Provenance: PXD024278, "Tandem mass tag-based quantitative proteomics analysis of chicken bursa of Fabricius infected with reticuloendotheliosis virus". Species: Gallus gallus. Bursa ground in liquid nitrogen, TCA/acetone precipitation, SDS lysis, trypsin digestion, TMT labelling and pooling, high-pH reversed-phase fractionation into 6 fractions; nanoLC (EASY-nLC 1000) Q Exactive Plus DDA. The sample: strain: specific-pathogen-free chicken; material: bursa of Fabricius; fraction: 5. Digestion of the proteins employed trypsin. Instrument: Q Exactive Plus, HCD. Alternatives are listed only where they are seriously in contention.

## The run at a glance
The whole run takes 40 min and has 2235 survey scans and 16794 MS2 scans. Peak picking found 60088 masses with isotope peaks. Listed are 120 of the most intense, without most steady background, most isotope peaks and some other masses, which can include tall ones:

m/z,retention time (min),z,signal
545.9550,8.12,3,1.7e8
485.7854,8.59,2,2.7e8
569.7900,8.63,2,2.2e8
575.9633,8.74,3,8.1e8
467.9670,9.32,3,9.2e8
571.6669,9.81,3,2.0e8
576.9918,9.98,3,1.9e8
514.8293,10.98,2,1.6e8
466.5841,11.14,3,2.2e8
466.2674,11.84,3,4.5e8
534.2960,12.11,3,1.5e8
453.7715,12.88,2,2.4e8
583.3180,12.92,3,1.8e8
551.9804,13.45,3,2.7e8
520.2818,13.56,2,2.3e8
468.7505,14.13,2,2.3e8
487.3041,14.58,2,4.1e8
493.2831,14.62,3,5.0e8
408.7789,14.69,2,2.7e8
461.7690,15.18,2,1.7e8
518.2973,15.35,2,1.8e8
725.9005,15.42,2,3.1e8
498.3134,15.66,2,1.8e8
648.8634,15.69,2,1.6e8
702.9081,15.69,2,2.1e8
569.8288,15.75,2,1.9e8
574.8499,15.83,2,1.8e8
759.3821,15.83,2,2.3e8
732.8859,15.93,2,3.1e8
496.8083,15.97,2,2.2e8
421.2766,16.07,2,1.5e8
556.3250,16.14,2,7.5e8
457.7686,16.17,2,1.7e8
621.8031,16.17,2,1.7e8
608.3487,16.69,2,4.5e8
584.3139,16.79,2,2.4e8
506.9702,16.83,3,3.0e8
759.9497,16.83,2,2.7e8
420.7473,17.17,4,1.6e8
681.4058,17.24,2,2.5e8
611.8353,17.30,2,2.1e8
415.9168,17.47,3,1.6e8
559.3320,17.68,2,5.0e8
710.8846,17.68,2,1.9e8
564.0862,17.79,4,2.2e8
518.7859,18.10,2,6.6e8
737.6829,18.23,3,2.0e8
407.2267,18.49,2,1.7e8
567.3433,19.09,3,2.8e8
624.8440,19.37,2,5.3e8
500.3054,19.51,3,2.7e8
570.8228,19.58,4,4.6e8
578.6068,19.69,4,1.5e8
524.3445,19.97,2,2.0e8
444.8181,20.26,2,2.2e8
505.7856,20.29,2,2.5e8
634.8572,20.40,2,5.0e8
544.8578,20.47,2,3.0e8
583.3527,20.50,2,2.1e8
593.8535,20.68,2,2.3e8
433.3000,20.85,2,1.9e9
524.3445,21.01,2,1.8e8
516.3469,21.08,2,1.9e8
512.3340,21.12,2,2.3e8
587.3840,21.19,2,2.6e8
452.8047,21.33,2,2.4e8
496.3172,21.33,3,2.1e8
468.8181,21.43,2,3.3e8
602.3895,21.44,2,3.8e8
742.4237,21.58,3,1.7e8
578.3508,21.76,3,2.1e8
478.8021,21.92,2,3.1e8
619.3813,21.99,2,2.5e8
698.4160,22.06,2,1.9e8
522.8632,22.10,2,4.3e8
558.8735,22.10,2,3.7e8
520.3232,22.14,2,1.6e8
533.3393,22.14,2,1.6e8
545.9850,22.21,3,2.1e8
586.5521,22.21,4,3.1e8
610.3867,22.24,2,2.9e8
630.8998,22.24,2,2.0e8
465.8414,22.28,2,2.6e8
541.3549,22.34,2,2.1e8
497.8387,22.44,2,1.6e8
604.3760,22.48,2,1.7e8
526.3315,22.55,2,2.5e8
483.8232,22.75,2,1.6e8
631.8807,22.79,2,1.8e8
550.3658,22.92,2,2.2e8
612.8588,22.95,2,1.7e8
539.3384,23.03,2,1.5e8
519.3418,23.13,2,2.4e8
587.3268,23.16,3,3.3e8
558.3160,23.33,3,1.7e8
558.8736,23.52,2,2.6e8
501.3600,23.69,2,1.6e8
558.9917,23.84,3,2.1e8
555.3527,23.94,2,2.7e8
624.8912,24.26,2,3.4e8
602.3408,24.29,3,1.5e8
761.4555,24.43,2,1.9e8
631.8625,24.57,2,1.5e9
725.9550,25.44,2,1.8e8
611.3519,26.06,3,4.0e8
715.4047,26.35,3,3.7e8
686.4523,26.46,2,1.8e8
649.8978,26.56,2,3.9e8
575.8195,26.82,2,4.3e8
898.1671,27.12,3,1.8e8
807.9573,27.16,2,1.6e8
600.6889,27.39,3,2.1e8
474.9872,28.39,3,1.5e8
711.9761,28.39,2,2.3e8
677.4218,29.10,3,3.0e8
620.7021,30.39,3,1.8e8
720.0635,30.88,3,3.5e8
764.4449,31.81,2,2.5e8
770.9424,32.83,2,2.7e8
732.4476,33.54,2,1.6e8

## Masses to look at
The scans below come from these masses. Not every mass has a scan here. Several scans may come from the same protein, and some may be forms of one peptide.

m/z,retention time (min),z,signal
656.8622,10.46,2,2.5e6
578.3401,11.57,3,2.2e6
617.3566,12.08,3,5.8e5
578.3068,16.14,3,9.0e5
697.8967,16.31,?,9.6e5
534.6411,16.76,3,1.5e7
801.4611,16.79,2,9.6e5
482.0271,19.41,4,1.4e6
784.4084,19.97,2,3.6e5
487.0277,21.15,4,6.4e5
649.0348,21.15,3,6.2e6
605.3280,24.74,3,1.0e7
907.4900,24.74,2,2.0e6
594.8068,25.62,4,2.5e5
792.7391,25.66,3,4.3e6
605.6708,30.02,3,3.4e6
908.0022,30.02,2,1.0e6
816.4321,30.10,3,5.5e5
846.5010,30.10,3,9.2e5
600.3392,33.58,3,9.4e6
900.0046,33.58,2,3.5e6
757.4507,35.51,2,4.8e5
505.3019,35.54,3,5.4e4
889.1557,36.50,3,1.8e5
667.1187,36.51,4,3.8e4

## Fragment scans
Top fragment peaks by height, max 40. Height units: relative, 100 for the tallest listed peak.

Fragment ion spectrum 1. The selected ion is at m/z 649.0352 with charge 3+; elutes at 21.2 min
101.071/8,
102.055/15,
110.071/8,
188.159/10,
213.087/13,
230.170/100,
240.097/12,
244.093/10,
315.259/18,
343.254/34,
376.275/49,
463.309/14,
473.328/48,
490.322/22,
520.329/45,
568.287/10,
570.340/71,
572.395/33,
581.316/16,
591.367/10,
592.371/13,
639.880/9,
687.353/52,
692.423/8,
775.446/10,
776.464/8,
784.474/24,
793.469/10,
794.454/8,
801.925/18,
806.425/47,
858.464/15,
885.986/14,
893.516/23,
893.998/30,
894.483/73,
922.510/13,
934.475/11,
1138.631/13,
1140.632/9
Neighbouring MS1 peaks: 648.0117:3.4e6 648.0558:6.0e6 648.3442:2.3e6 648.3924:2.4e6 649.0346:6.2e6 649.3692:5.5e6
Candidate sequences:
1. (tmt)-LFSNDAGARPDVPK(tmt), confident, 99%
Protein: von Willebrand factor A domain-containing protein 1 (VWA1, A0A8V0YW75)
Fragment matches:
101.071/8 = unassigned,
102.055/15 = unassigned,
110.071/8 = unassigned,
188.159/10 = unassigned,
213.087/13 = internal PD,
230.170/100 = tag ion,
240.097/12 = unassigned,
244.093/10 = internal DAG,
315.259/18 = a1,
343.254/34 = b1,
376.275/49 = y1,
463.309/14 = unassigned,
473.328/48 = y2,
490.322/22 = b2,
520.329/45 = unassigned,
568.287/10 = unassigned,
570.340/71 = y9^2,
572.395/33 = y3,
581.316/16 = b9^2,
591.367/10 = unassigned,
592.371/13 = unassigned,
639.880/9 = unassigned,
687.353/52 = b11^2,
692.423/8 = unassigned,
775.446/10 = unassigned,
776.464/8 = unassigned,
784.474/24 = y5,
793.469/10 = unassigned,
794.454/8 = unassigned,
801.925/18 = y13^2,
806.425/47 = b5,
858.464/15 = unassigned,
885.986/14 = unassigned,
893.516/23 = unassigned,
893.998/30 = unassigned,
894.483/73 = unassigned,
922.510/13 = unassigned,
934.475/11 = b7,
1138.631/13 = unassigned,
1140.632/9 = unassigned

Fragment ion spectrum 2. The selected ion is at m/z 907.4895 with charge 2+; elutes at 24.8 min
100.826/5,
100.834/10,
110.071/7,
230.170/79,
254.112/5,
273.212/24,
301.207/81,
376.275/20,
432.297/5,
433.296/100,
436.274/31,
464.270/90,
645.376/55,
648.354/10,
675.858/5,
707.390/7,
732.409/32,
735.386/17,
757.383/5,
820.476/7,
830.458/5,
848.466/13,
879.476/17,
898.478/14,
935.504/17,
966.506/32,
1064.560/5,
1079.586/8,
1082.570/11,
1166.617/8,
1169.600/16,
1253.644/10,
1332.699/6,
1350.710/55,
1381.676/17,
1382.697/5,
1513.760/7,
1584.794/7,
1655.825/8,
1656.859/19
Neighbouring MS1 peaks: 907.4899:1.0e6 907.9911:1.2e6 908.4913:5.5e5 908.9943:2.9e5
Candidate sequences:
1. (tmt)-AYPSSISFSPDGK(tmt), confident, 99%
Protein: peptidylprolyl isomerase (PPWD1, F1NAJ2)
Fragment matches:
100.826/5 = unassigned,
100.834/10 = unassigned,
110.071/7 = unassigned,
230.170/79 = tag ion,
254.112/5 = unassigned,
273.212/24 = a1,
301.207/81 = b1,
376.275/20 = y1,
432.297/5 = unassigned,
433.296/100 = y2,
436.274/31 = a2,
464.270/90 = b2,
645.376/55 = y4,
648.354/10 = b4,
675.858/5 = y11^2,
707.390/7 = a5,
732.409/32 = y5,
735.386/17 = b5,
757.383/5 = y12^2,
820.476/7 = a6,
830.458/5 = b6-H2O,
848.466/13 = b6,
879.476/17 = y6,
898.478/14 = precursor-H2O^2,
935.504/17 = b7,
966.506/32 = y7,
1064.560/5 = b8-H2O,
1079.586/8 = y8,
1082.570/11 = b8,
1166.617/8 = y9,
1169.600/16 = b9,
1253.644/10 = y10,
1332.699/6 = y11-H2O,
1350.710/55 = y11,
1381.676/17 = b11,
1382.697/5 = unassigned,
1513.760/7 = y12,
1584.794/7 = unassigned,
1655.825/8 = unassigned,
1656.859/19 = unassigned

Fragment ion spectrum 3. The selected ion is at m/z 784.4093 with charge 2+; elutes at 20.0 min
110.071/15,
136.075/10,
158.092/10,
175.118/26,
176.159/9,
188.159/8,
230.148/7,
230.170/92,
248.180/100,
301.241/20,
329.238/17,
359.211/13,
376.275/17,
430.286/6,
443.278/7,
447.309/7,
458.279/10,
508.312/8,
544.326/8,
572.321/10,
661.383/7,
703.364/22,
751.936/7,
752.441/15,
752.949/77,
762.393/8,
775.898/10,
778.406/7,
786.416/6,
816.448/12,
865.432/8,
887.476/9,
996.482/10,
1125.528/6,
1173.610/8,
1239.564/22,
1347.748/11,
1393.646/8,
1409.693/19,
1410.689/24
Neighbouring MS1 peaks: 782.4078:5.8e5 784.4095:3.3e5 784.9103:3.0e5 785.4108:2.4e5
Candidate sequences:
1. (tmt)-VNEMIATGQYGR, confident, 99%
Protein: Large ribosomal subunit protein bL21m (MRPL21, A0A8V0ZYL7)
Fragment matches:
110.071/15 = unassigned,
136.075/10 = immonium Y,
158.092/10 = y1-NH3,
175.118/26 = y1,
176.159/9 = unassigned,
188.159/8 = unassigned,
230.148/7 = unassigned,
230.170/92 = tag ion,
248.180/100 = unassigned,
301.241/20 = a1,
329.238/17 = b1,
359.211/13 = unassigned,
376.275/17 = unassigned,
430.286/6 = unassigned,
443.278/7 = b2,
447.309/7 = unassigned,
458.279/10 = unassigned,
508.312/8 = unassigned,
544.326/8 = a3,
572.321/10 = b3,
661.383/7 = unassigned,
703.364/22 = b4,
751.936/7 = unassigned,
752.441/15 = unassigned,
752.949/77 = unassigned,
762.393/8 = unassigned,
775.898/10 = precursor-NH3^2,
778.406/7 = unassigned,
786.416/6 = unassigned,
816.448/12 = b5,
865.432/8 = y8,
887.476/9 = b6,
996.482/10 = y9,
1125.528/6 = y10,
1173.610/8 = b9,
1239.564/22 = y11,
1347.748/11 = unassigned,
1393.646/8 = unassigned,
1409.693/19 = unassigned,
1410.689/24 = unassigned

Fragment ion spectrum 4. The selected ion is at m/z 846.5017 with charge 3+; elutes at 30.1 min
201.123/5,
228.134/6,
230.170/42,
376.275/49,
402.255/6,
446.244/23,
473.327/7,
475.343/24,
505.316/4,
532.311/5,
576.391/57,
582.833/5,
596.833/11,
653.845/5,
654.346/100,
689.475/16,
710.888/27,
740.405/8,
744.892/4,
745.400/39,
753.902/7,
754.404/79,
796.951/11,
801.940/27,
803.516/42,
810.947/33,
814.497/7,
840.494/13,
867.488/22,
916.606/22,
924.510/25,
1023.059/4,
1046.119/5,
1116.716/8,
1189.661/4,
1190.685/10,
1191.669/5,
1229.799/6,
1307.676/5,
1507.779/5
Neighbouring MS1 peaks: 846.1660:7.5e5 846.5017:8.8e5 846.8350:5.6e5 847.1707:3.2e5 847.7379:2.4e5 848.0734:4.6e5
Candidate sequences:
1. (tmt)-TDK(tmt)PYEDISIINITVK(tmt) as its M+1 isotope, confident, 99%
Protein: peptidylprolyl isomerase (PPWD1, F1NAJ2)
Fragment matches:
201.123/5 = internal IS,
228.134/6 = internal IN,
230.170/42 = tag ion,
376.275/49 = y1,
402.255/6 = b3^2,
446.244/23 = b2,
473.327/7 = unassigned,
475.343/24 = y2,
505.316/4 = unassigned,
532.311/5 = b5^2,
576.391/57 = y3,
582.833/5 = unassigned,
596.833/11 = b6^2,
653.845/5 = unassigned,
654.346/100 = b7^2,
689.475/16 = y4,
710.888/27 = b8^2,
740.405/8 = unassigned,
744.892/4 = unassigned,
745.400/39 = b9-H2O^2,
753.902/7 = unassigned,
754.404/79 = b9^2,
796.951/11 = unassigned,
801.940/27 = b10-H2O^2,
803.516/42 = unassigned,
810.947/33 = b10^2,
814.497/7 = unassigned,
840.494/13 = precursor-NH3^3,
867.488/22 = b11^2,
916.606/22 = y6,
924.510/25 = b12^2,
1023.059/4 = b14-NH3^2,
1046.119/5 = y14^2,
1116.716/8 = y8,
1189.661/4 = unassigned,
1190.685/10 = unassigned,
1191.669/5 = unassigned,
1229.799/6 = y9,
1307.676/5 = b7,
1507.779/5 = unassigned

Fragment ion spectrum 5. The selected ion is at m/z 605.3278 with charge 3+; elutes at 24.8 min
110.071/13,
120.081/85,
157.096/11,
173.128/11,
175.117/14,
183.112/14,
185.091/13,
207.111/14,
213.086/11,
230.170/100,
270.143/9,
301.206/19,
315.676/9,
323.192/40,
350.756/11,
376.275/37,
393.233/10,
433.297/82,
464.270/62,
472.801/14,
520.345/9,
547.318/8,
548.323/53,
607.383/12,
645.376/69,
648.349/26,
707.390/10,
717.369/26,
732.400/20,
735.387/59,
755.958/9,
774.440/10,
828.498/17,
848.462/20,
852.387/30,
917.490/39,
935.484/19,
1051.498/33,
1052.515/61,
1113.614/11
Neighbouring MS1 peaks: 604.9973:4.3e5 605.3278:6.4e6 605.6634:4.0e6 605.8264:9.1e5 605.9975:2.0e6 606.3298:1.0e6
The same neutral mass as scan 2, at another charge and at about the same time. The peaks in common include scan 2's b2, b4, b5, b6, y1, y2, y4 and y5.
Candidate sequences:
1. (tmt)-AYPSSISFSPDGK(tmt), confident, 99%
Protein: peptidylprolyl isomerase (PPWD1, F1NAJ2)
Fragment matches:
110.071/13 = unassigned,
120.081/85 = immonium F,
157.096/11 = internal PS-CO,
173.128/11 = unassigned,
175.117/14 = unassigned,
183.112/14 = unassigned,
185.091/13 = internal PS,
207.111/14 = unassigned,
213.086/11 = internal PD,
230.170/100 = tag ion,
270.143/9 = unassigned,
301.206/19 = b1,
315.676/9 = unassigned,
323.192/40 = y4^2,
350.756/11 = unassigned,
376.275/37 = y1,
393.233/10 = unassigned,
433.297/82 = y2,
464.270/62 = b2,
472.801/14 = unassigned,
520.345/9 = unassigned,
547.318/8 = unassigned,
548.323/53 = y3,
607.383/12 = unassigned,
645.376/69 = y4,
648.349/26 = b4,
707.390/10 = a5,
717.369/26 = b5-H2O,
732.400/20 = y5,
735.387/59 = b5,
755.958/9 = unassigned,
774.440/10 = unassigned,
828.498/17 = unassigned,
848.462/20 = b6,
852.387/30 = unassigned,
917.490/39 = b7-H2O,
935.484/19 = unassigned,
1051.498/33 = unassigned,
1052.515/61 = unassigned,
1113.614/11 = unassigned

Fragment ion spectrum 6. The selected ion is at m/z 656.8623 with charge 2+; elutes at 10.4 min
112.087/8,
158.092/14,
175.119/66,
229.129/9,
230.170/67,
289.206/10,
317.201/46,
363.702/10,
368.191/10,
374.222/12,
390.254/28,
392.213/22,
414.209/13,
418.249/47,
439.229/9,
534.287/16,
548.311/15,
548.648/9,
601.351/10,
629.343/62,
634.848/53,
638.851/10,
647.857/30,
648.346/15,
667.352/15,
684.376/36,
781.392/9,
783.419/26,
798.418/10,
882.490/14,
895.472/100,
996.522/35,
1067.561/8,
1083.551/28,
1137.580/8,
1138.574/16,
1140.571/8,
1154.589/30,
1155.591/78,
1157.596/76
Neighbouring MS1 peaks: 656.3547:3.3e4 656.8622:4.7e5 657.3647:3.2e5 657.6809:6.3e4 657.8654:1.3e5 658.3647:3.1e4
Candidate sequences:
1. (tmt)-STPNPGVNAAR, confident, 99%
Protein: Serpin family F member 1 (SERPINF1, A0A8V1AK00)
Fragment matches:
112.087/8 = immonium R-NH3,
158.092/14 = y1-NH3,
175.119/66 = y1,
229.129/9 = y2-NH3,
230.170/67 = tag ion,
289.206/10 = a1,
317.201/46 = b1,
363.702/10 = unassigned,
368.191/10 = internal NPGV,
374.222/12 = unassigned,
390.254/28 = a2,
392.213/22 = unassigned,
414.209/13 = y4-NH3,
418.249/47 = b2,
439.229/9 = internal PGVNA,
534.287/16 = unassigned,
548.311/15 = unassigned,
548.648/9 = unassigned,
601.351/10 = a4,
629.343/62 = b4,
634.848/53 = unassigned,
638.851/10 = unassigned,
647.857/30 = precursor-H2O^2,
648.346/15 = precursor-NH3^2,
667.352/15 = y7-NH3,
684.376/36 = y7,
781.392/9 = y8-NH3,
783.419/26 = b6,
798.418/10 = y8,
882.490/14 = b7,
895.472/100 = y9,
996.522/35 = b8,
1067.561/8 = b9,
1083.551/28 = unassigned,
1137.580/8 = unassigned,
1138.574/16 = unassigned,
1140.571/8 = unassigned,
1154.589/30 = unassigned,
1155.591/78 = unassigned,
1157.596/76 = unassigned

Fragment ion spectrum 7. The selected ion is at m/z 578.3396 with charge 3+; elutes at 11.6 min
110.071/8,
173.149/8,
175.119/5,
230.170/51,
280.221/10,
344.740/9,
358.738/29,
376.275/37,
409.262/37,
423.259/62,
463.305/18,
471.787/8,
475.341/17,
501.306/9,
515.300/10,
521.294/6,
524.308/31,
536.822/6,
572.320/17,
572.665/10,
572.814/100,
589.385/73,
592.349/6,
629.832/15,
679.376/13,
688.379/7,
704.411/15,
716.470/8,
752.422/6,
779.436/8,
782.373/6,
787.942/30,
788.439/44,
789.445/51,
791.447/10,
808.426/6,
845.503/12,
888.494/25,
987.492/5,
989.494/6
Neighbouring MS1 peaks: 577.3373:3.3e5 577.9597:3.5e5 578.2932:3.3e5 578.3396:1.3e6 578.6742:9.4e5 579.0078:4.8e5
Candidate sequences:
1. (tmt)-K(tmt)EEPSN(deam)NVK(tmt), confident, 98%
Protein: Karyopherin subunit beta 1 (KPNB1, A0A8V0ZYK5)
Fragment matches:
110.071/8 = unassigned,
173.149/8 = unassigned,
175.119/5 = unassigned,
230.170/51 = tag ion,
280.221/10 = unassigned,
344.740/9 = unassigned,
358.738/29 = b2^2,
376.275/37 = y1,
409.262/37 = unassigned,
423.259/62 = b3^2,
463.305/18 = unassigned,
471.787/8 = b4^2,
475.341/17 = y2,
501.306/9 = unassigned,
515.300/10 = b5^2,
521.294/6 = unassigned,
524.308/31 = unassigned,
536.822/6 = unassigned,
572.320/17 = unassigned,
572.665/10 = precursor-NH3^3,
572.814/100 = b6^2,
589.385/73 = y3,
592.349/6 = unassigned,
629.832/15 = b7^2,
679.376/13 = b8^2,
688.379/7 = unassigned,
704.411/15 = y4,
716.470/8 = b2,
752.422/6 = unassigned,
779.436/8 = unassigned,
782.373/6 = unassigned,
787.942/30 = unassigned,
788.439/44 = unassigned,
789.445/51 = unassigned,
791.447/10 = y5,
808.426/6 = unassigned,
845.503/12 = b3,
888.494/25 = y6,
987.492/5 = unassigned,
989.494/6 = unassigned

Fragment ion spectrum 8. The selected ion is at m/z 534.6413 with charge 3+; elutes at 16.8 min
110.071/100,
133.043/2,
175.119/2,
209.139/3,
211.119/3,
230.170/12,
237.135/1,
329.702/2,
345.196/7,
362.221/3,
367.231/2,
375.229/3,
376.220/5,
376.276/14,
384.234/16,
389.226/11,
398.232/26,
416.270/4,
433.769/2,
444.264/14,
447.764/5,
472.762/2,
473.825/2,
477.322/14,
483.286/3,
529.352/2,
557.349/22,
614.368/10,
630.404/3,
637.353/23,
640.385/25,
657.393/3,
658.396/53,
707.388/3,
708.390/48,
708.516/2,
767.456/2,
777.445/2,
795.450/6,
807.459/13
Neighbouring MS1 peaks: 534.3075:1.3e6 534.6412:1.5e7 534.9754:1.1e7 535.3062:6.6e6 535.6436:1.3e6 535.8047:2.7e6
Candidate sequences:
1. (tmt)-DVITHVAC(cam)TK(tmt), confident, 99%
Protein: peptidylprolyl isomerase (PPWD1, F1NAJ2)
Fragment matches:
110.071/100 = immonium H,
133.043/2 = immonium C(cam),
175.119/2 = unassigned,
209.139/3 = internal HV-CO,
211.119/3 = unassigned,
230.170/12 = tag ion,
237.135/1 = internal HV,
329.702/2 = unassigned,
345.196/7 = b1,
362.221/3 = unassigned,
367.231/2 = unassigned,
375.229/3 = unassigned,
376.220/5 = unassigned,
376.276/14 = y1,
384.234/16 = unassigned,
389.226/11 = b5-H2O^2,
398.232/26 = b5^2,
416.270/4 = a2,
433.769/2 = unassigned,
444.264/14 = b2,
447.764/5 = b6^2,
472.762/2 = y6^2,
473.825/2 = unassigned,
477.322/14 = y2,
483.286/3 = b7^2,
529.352/2 = a3,
557.349/22 = b3,
614.368/10 = unassigned,
630.404/3 = a4,
637.353/23 = y3,
640.385/25 = b4-H2O,
657.393/3 = unassigned,
658.396/53 = b4,
707.388/3 = unassigned,
708.390/48 = y4,
708.516/2 = unassigned,
767.456/2 = a5,
777.445/2 = b5-H2O,
795.450/6 = b5,
807.459/13 = y5

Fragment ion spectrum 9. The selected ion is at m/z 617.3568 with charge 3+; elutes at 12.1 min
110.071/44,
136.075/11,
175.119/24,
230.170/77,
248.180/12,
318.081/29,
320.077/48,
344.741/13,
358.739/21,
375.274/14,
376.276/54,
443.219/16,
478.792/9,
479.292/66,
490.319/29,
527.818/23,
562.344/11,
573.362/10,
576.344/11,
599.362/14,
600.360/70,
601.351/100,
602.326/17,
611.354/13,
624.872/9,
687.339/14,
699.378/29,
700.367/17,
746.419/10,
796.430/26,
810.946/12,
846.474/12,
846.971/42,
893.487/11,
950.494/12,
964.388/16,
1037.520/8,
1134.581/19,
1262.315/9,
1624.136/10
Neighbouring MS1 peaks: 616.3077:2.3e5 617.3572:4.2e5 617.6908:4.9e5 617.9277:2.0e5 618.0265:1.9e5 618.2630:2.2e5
Candidate sequences:
1. (tmt)-EK(tmt)PSGPPPPTAASR, confident, 99%
Protein: Rho GTPase activating protein 31 (ARHGAP31, A0A8V1A8E2)
Fragment matches:
110.071/44 = unassigned,
136.075/11 = unassigned,
175.119/24 = y1,
230.170/77 = tag ion,
248.180/12 = unassigned,
318.081/29 = unassigned,
320.077/48 = unassigned,
344.741/13 = unassigned,
358.739/21 = b2^2,
375.274/14 = unassigned,
376.276/54 = unassigned,
443.219/16 = unassigned,
478.792/9 = unassigned,
479.292/66 = b5^2,
490.319/29 = unassigned,
527.818/23 = b6^2,
562.344/11 = unassigned,
573.362/10 = unassigned,
576.344/11 = b7^2,
599.362/14 = unassigned,
600.360/70 = unassigned,
601.351/100 = unassigned,
602.326/17 = y6,
611.354/13 = precursor-H2O^3,
624.872/9 = b8^2,
687.339/14 = unassigned,
699.378/29 = y7,
700.367/17 = unassigned,
746.419/10 = unassigned,
796.430/26 = y8,
810.946/12 = unassigned,
846.474/12 = unassigned,
846.971/42 = unassigned,
893.487/11 = y9,
950.494/12 = unassigned,
964.388/16 = unassigned,
1037.520/8 = unassigned,
1134.581/19 = y12,
1262.315/9 = unassigned,
1624.136/10 = unassigned

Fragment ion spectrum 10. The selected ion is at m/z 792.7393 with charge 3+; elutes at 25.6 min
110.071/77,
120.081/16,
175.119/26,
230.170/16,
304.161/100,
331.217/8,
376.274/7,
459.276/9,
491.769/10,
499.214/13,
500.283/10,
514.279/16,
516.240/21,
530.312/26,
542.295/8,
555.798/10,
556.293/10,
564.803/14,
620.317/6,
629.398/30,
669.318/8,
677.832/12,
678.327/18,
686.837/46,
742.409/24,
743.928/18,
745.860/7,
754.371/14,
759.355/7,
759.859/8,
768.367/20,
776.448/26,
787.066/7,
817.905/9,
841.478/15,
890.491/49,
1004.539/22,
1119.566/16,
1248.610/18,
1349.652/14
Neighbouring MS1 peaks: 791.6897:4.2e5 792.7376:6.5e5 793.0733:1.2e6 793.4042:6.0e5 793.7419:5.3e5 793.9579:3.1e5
Candidate sequences:
1. (tmt)-TQAVFNHTEDYVLLPDER, confident, 99%
Protein: Cleavage stimulation factor subunit 1 (CSTF1, E1C3Q4)
Fragment matches:
110.071/77 = immonium H,
120.081/16 = immonium F,
175.119/26 = y1,
230.170/16 = tag ion,
304.161/100 = y2,
331.217/8 = b1,
376.274/7 = unassigned,
459.276/9 = b2,
491.769/10 = unassigned,
499.214/13 = y4-NH3,
500.283/10 = unassigned,
514.279/16 = b7^2,
516.240/21 = y4,
530.312/26 = b3,
542.295/8 = unassigned,
555.798/10 = b8-H2O^2,
556.293/10 = b8-NH3^2,
564.803/14 = b8^2,
620.317/6 = b9-H2O^2,
629.398/30 = unassigned,
669.318/8 = unassigned,
677.832/12 = b10-H2O^2,
678.327/18 = b10-NH3^2,
686.837/46 = b10^2,
742.409/24 = y6,
743.928/18 = unassigned,
745.860/7 = unassigned,
754.371/14 = unassigned,
759.355/7 = unassigned,
759.859/8 = b11-NH3^2,
768.367/20 = b11^2,
776.448/26 = b5,
787.066/7 = precursor-NH3^3,
817.905/9 = b12^2,
841.478/15 = y7,
890.491/49 = b6,
1004.539/22 = y8,
1119.566/16 = y9,
1248.610/18 = y10,
1349.652/14 = y11

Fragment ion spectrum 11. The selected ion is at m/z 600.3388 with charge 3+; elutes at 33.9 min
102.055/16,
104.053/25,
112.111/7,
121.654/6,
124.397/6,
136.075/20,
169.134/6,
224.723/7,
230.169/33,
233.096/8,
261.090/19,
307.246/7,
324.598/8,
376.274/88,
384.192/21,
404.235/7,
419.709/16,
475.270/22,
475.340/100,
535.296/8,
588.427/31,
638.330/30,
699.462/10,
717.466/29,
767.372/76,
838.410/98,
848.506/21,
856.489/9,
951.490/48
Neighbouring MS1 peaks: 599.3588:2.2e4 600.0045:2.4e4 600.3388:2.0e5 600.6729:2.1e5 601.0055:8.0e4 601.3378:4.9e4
Candidate sequences:
1. (tmt)-SSAYEALMEIVK(tmt), confident, 99%
Protein: Karyopherin subunit beta 1 (KPNB1, A0A8V0ZYK5)
Fragment matches:
102.055/16 = immonium E,
104.053/25 = immonium M,
112.111/7 = unassigned,
121.654/6 = unassigned,
124.397/6 = unassigned,
136.075/20 = immonium Y,
169.134/6 = unassigned,
224.723/7 = unassigned,
230.169/33 = tag ion,
233.096/8 = internal ME-CO,
261.090/19 = internal ME,
307.246/7 = unassigned,
324.598/8 = unassigned,
376.274/88 = y1,
384.192/21 = unassigned,
404.235/7 = b2,
419.709/16 = unassigned,
475.270/22 = b3,
475.340/100 = y2,
535.296/8 = unassigned,
588.427/31 = y3,
638.330/30 = b4,
699.462/10 = y4-H2O,
717.466/29 = y4,
767.372/76 = b5,
838.410/98 = b6,
848.506/21 = y5,
856.489/9 = unassigned,
951.490/48 = b7

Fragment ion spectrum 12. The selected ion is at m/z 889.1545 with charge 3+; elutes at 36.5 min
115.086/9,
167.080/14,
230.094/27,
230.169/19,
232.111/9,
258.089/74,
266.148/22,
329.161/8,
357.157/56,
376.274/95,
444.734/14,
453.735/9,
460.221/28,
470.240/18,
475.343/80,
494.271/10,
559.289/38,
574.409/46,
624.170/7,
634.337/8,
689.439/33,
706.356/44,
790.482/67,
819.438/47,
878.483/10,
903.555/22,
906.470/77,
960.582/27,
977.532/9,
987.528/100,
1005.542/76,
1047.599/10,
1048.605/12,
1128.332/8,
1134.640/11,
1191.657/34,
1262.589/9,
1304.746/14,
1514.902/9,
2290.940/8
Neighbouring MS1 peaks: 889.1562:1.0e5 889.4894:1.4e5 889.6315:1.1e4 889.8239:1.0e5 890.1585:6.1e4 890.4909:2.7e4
Candidate sequences:
1. (tmt)-DDVFLSVPC(cam)VLGSSGITDVVK(tmt), confident, 99%
Protein: L-lactate dehydrogenase A chain (LDHA, P00340)
Fragment matches:
115.086/9 = unassigned,
167.080/14 = unassigned,
230.094/27 = internal PC(cam)-CO,
230.169/19 = tag ion,
232.111/9 = unassigned,
258.089/74 = internal PC(cam),
266.148/22 = unassigned,
329.161/8 = unassigned,
357.157/56 = internal VPC(cam),
376.274/95 = y1,
444.734/14 = unassigned,
453.735/9 = unassigned,
460.221/28 = b2,
470.240/18 = internal PC(cam)VL,
475.343/80 = y2,
494.271/10 = unassigned,
559.289/38 = b3,
574.409/46 = y3,
624.170/7 = unassigned,
634.337/8 = unassigned,
689.439/33 = y4,
706.356/44 = b4,
790.482/67 = y5,
819.438/47 = b5,
878.483/10 = unassigned,
903.555/22 = y6,
906.470/77 = b6,
960.582/27 = y7,
977.532/9 = unassigned,
987.528/100 = b7-H2O,
1005.542/76 = b7,
1047.599/10 = unassigned,
1048.605/12 = unassigned,
1128.332/8 = unassigned,
1134.640/11 = y9,
1191.657/34 = y10,
1262.589/9 = unassigned,
1304.746/14 = y11,
1514.902/9 = unassigned,
2290.940/8 = unassigned

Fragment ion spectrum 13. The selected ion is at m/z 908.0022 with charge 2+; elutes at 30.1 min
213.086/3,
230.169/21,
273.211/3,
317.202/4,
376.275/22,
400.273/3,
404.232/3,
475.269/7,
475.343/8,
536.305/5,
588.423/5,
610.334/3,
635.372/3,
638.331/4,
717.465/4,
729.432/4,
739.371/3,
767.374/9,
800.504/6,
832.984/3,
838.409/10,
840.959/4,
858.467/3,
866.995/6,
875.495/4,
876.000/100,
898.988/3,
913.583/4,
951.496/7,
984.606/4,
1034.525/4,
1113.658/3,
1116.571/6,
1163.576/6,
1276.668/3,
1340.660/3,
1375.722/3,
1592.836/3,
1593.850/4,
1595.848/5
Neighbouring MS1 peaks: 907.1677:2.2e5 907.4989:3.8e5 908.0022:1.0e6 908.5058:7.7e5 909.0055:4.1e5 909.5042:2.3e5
Against scan 11, this peptide measures about 16.00 Da heavier. The peaks in common include scan 11's b4, b5, b6, b7, y1, y2, y3 and y4.
Candidate sequences:
1. (tmt)-SSAYEALM(ox)EIVK(tmt), confident, 99%
Protein: Karyopherin subunit beta 1 (KPNB1, A0A8V0ZYK5)
Fragment matches:
213.086/3 = unassigned,
230.169/21 = tag ion,
273.211/3 = unassigned,
317.202/4 = b1,
376.275/22 = y1,
400.273/3 = unassigned,
404.232/3 = b2,
475.269/7 = b3,
475.343/8 = y2,
536.305/5 = unassigned,
588.423/5 = y3,
610.334/3 = a4,
635.372/3 = unassigned,
638.331/4 = b4,
717.465/4 = y4,
729.432/4 = unassigned,
739.371/3 = unassigned,
767.374/9 = b5,
800.504/6 = y5-CH4SO,
832.984/3 = unassigned,
838.409/10 = b6,
840.959/4 = unassigned,
858.467/3 = unassigned,
866.995/6 = unassigned,
875.495/4 = unassigned,
876.000/100 = precursor-CH4SO^2,
898.988/3 = precursor-H2O^2,
913.583/4 = y6-CH4SO,
951.496/7 = b7,
984.606/4 = unassigned,
1034.525/4 = b8-CH4SO,
1113.658/3 = unassigned,
1116.571/6 = unassigned,
1163.576/6 = b9-CH4SO,
1276.668/3 = unassigned,
1340.660/3 = b10,
1375.722/3 = b11-CH4SO,
1592.836/3 = unassigned,
1593.850/4 = unassigned,
1595.848/5 = unassigned

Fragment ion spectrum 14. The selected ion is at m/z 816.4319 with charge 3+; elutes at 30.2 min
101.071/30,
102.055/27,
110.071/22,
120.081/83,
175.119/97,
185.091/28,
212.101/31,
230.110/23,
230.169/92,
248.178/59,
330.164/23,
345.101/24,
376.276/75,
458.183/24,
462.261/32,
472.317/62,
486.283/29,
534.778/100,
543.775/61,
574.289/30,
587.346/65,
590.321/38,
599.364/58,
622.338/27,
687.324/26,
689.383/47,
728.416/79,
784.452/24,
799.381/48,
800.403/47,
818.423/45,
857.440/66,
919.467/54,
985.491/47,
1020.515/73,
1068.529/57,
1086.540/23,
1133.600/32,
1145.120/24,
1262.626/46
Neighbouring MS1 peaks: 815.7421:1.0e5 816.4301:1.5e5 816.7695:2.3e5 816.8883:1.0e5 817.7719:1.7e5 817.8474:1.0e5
Candidate sequences:
1. (tmt)-QQLEEQTVELTTEVQSLSR, confident, 99%
Protein: RAD50 double strand break repair protein (RAD50, A0A8V0YV55)
Fragment matches:
101.071/30 = immonium Q,
102.055/27 = immonium E,
110.071/22 = unassigned,
120.081/83 = unassigned,
175.119/97 = y1,
185.091/28 = unassigned,
212.101/31 = unassigned,
230.110/23 = unassigned,
230.169/92 = tag ion,
248.178/59 = unassigned,
330.164/23 = internal TVE,
345.101/24 = unassigned,
376.276/75 = unassigned,
458.183/24 = unassigned,
462.261/32 = y4,
472.317/62 = unassigned,
486.283/29 = b2,
534.778/100 = unassigned,
543.775/61 = unassigned,
574.289/30 = unassigned,
587.346/65 = unassigned,
590.321/38 = y5,
599.364/58 = b3,
622.338/27 = unassigned,
687.324/26 = unassigned,
689.383/47 = y6,
728.416/79 = b4,
784.452/24 = unassigned,
799.381/48 = unassigned,
800.403/47 = y7-H2O,
818.423/45 = y7,
857.440/66 = b5,
919.467/54 = y8,
985.491/47 = b6,
1020.515/73 = y9,
1068.529/57 = b7-H2O,
1086.540/23 = b7,
1133.600/32 = y10,
1145.120/24 = unassigned,
1262.626/46 = y11

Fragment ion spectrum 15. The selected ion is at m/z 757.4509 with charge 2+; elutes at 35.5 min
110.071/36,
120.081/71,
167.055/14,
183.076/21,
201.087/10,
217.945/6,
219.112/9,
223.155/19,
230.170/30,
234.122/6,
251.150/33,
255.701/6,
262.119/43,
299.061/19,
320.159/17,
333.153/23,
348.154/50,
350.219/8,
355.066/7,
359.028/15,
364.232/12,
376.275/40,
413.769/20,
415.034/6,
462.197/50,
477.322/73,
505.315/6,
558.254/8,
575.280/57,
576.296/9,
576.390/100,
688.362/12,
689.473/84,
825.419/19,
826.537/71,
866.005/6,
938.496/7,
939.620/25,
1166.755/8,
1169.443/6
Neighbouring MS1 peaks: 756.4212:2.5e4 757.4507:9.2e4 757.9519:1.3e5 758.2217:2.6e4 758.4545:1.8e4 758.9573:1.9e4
Candidate sequences:
1. (ac)-SAFNLLHLVTK(tmt), confident, 99%
Protein: Peptide-methionine (R)-S-oxide reductase (MSRB3, A0A8V0YEE8)
Fragment matches:
110.071/36 = immonium H,
120.081/71 = immonium F,
167.055/14 = unassigned,
183.076/21 = b2-H2O,
201.087/10 = b2,
217.945/6 = unassigned,
219.112/9 = internal AF,
223.155/19 = internal LH-CO,
230.170/30 = tag ion,
234.122/6 = internal FN-CO,
251.150/33 = internal LH,
255.701/6 = unassigned,
262.119/43 = internal FN,
299.061/19 = unassigned,
320.159/17 = a3,
333.153/23 = internal AFN,
348.154/50 = b3,
350.219/8 = internal HLV,
355.066/7 = unassigned,
359.028/15 = unassigned,
364.232/12 = internal LLH,
376.275/40 = y1,
413.769/20 = y5^2,
415.034/6 = unassigned,
462.197/50 = b4,
477.322/73 = y2,
505.315/6 = unassigned,
558.254/8 = b5-NH3,
575.280/57 = b5,
576.296/9 = unassigned,
576.390/100 = y3,
688.362/12 = b6,
689.473/84 = y4,
825.419/19 = b7,
826.537/71 = y5,
866.005/6 = unassigned,
938.496/7 = b8,
939.620/25 = y6,
1166.755/8 = y8,
1169.443/6 = unassigned

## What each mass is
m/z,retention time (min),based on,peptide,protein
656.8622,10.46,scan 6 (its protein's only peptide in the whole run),(tmt)-STPNPGVNAAR,SERPINF1 (rests on one peptide)
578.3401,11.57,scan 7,(tmt)-K(tmt)EEPSN(deam)NVK(tmt),KPNB1
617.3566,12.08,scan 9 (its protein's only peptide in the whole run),(tmt)-EK(tmt)PSGPPPPTAASR,ARHGAP31 (rests on one peptide)
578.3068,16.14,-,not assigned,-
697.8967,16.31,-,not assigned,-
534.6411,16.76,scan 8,(tmt)-DVITHVAC(cam)TK(tmt),PPWD1
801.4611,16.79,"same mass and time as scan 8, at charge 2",(tmt)-DVITHVAC(cam)TK(tmt),PPWD1
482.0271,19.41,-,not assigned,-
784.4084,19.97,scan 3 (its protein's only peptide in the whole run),(tmt)-VNEMIATGQYGR,MRPL21 (rests on one peptide)
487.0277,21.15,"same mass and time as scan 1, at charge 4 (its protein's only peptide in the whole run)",(tmt)-LFSNDAGARPDVPK(tmt),VWA1 (rests on one peptide)
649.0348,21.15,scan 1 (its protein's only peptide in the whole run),(tmt)-LFSNDAGARPDVPK(tmt),VWA1 (rests on one peptide)
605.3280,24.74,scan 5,(tmt)-AYPSSISFSPDGK(tmt),PPWD1
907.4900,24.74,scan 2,(tmt)-AYPSSISFSPDGK(tmt),PPWD1
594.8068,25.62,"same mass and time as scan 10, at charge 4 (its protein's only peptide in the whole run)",(tmt)-TQAVFNHTEDYVLLPDER,CSTF1 (rests on one peptide)
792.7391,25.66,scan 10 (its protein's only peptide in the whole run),(tmt)-TQAVFNHTEDYVLLPDER,CSTF1 (rests on one peptide)
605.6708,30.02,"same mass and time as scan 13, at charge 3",(tmt)-SSAYEALM(ox)EIVK(tmt),KPNB1
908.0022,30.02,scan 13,(tmt)-SSAYEALM(ox)EIVK(tmt),KPNB1
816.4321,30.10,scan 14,(tmt)-QQLEEQTVELTTEVQSLSR,RAD50
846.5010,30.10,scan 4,(tmt)-TDK(tmt)PYEDISIINITVK(tmt) as its M+1 isotope,PPWD1
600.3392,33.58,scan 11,(tmt)-SSAYEALMEIVK(tmt),KPNB1
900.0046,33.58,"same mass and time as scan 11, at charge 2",(tmt)-SSAYEALMEIVK(tmt),KPNB1
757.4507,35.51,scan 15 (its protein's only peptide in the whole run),(ac)-SAFNLLHLVTK(tmt),MSRB3 (rests on one peptide)
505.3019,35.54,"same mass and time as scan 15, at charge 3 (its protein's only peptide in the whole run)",(ac)-SAFNLLHLVTK(tmt),MSRB3 (rests on one peptide)
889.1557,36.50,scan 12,(tmt)-DDVFLSVPC(cam)VLGSSGITDVVK(tmt),LDHA
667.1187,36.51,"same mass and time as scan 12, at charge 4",(tmt)-DDVFLSVPC(cam)VLGSSGITDVVK(tmt),LDHA

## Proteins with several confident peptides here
- Scans 2, 4, 5 and 8: 3 peptides of peptidylprolyl isomerase (PPWD1, F1NAJ2). These scans cover residues 70-79, 260-272 and 610-625 of its 625 residues.
- Scans 7, 11 and 13: 2 peptides of Karyopherin subunit beta 1 (KPNB1, A0A8V0ZYK5). These scans cover residues 183-191 and 526-537 of its 877 residues.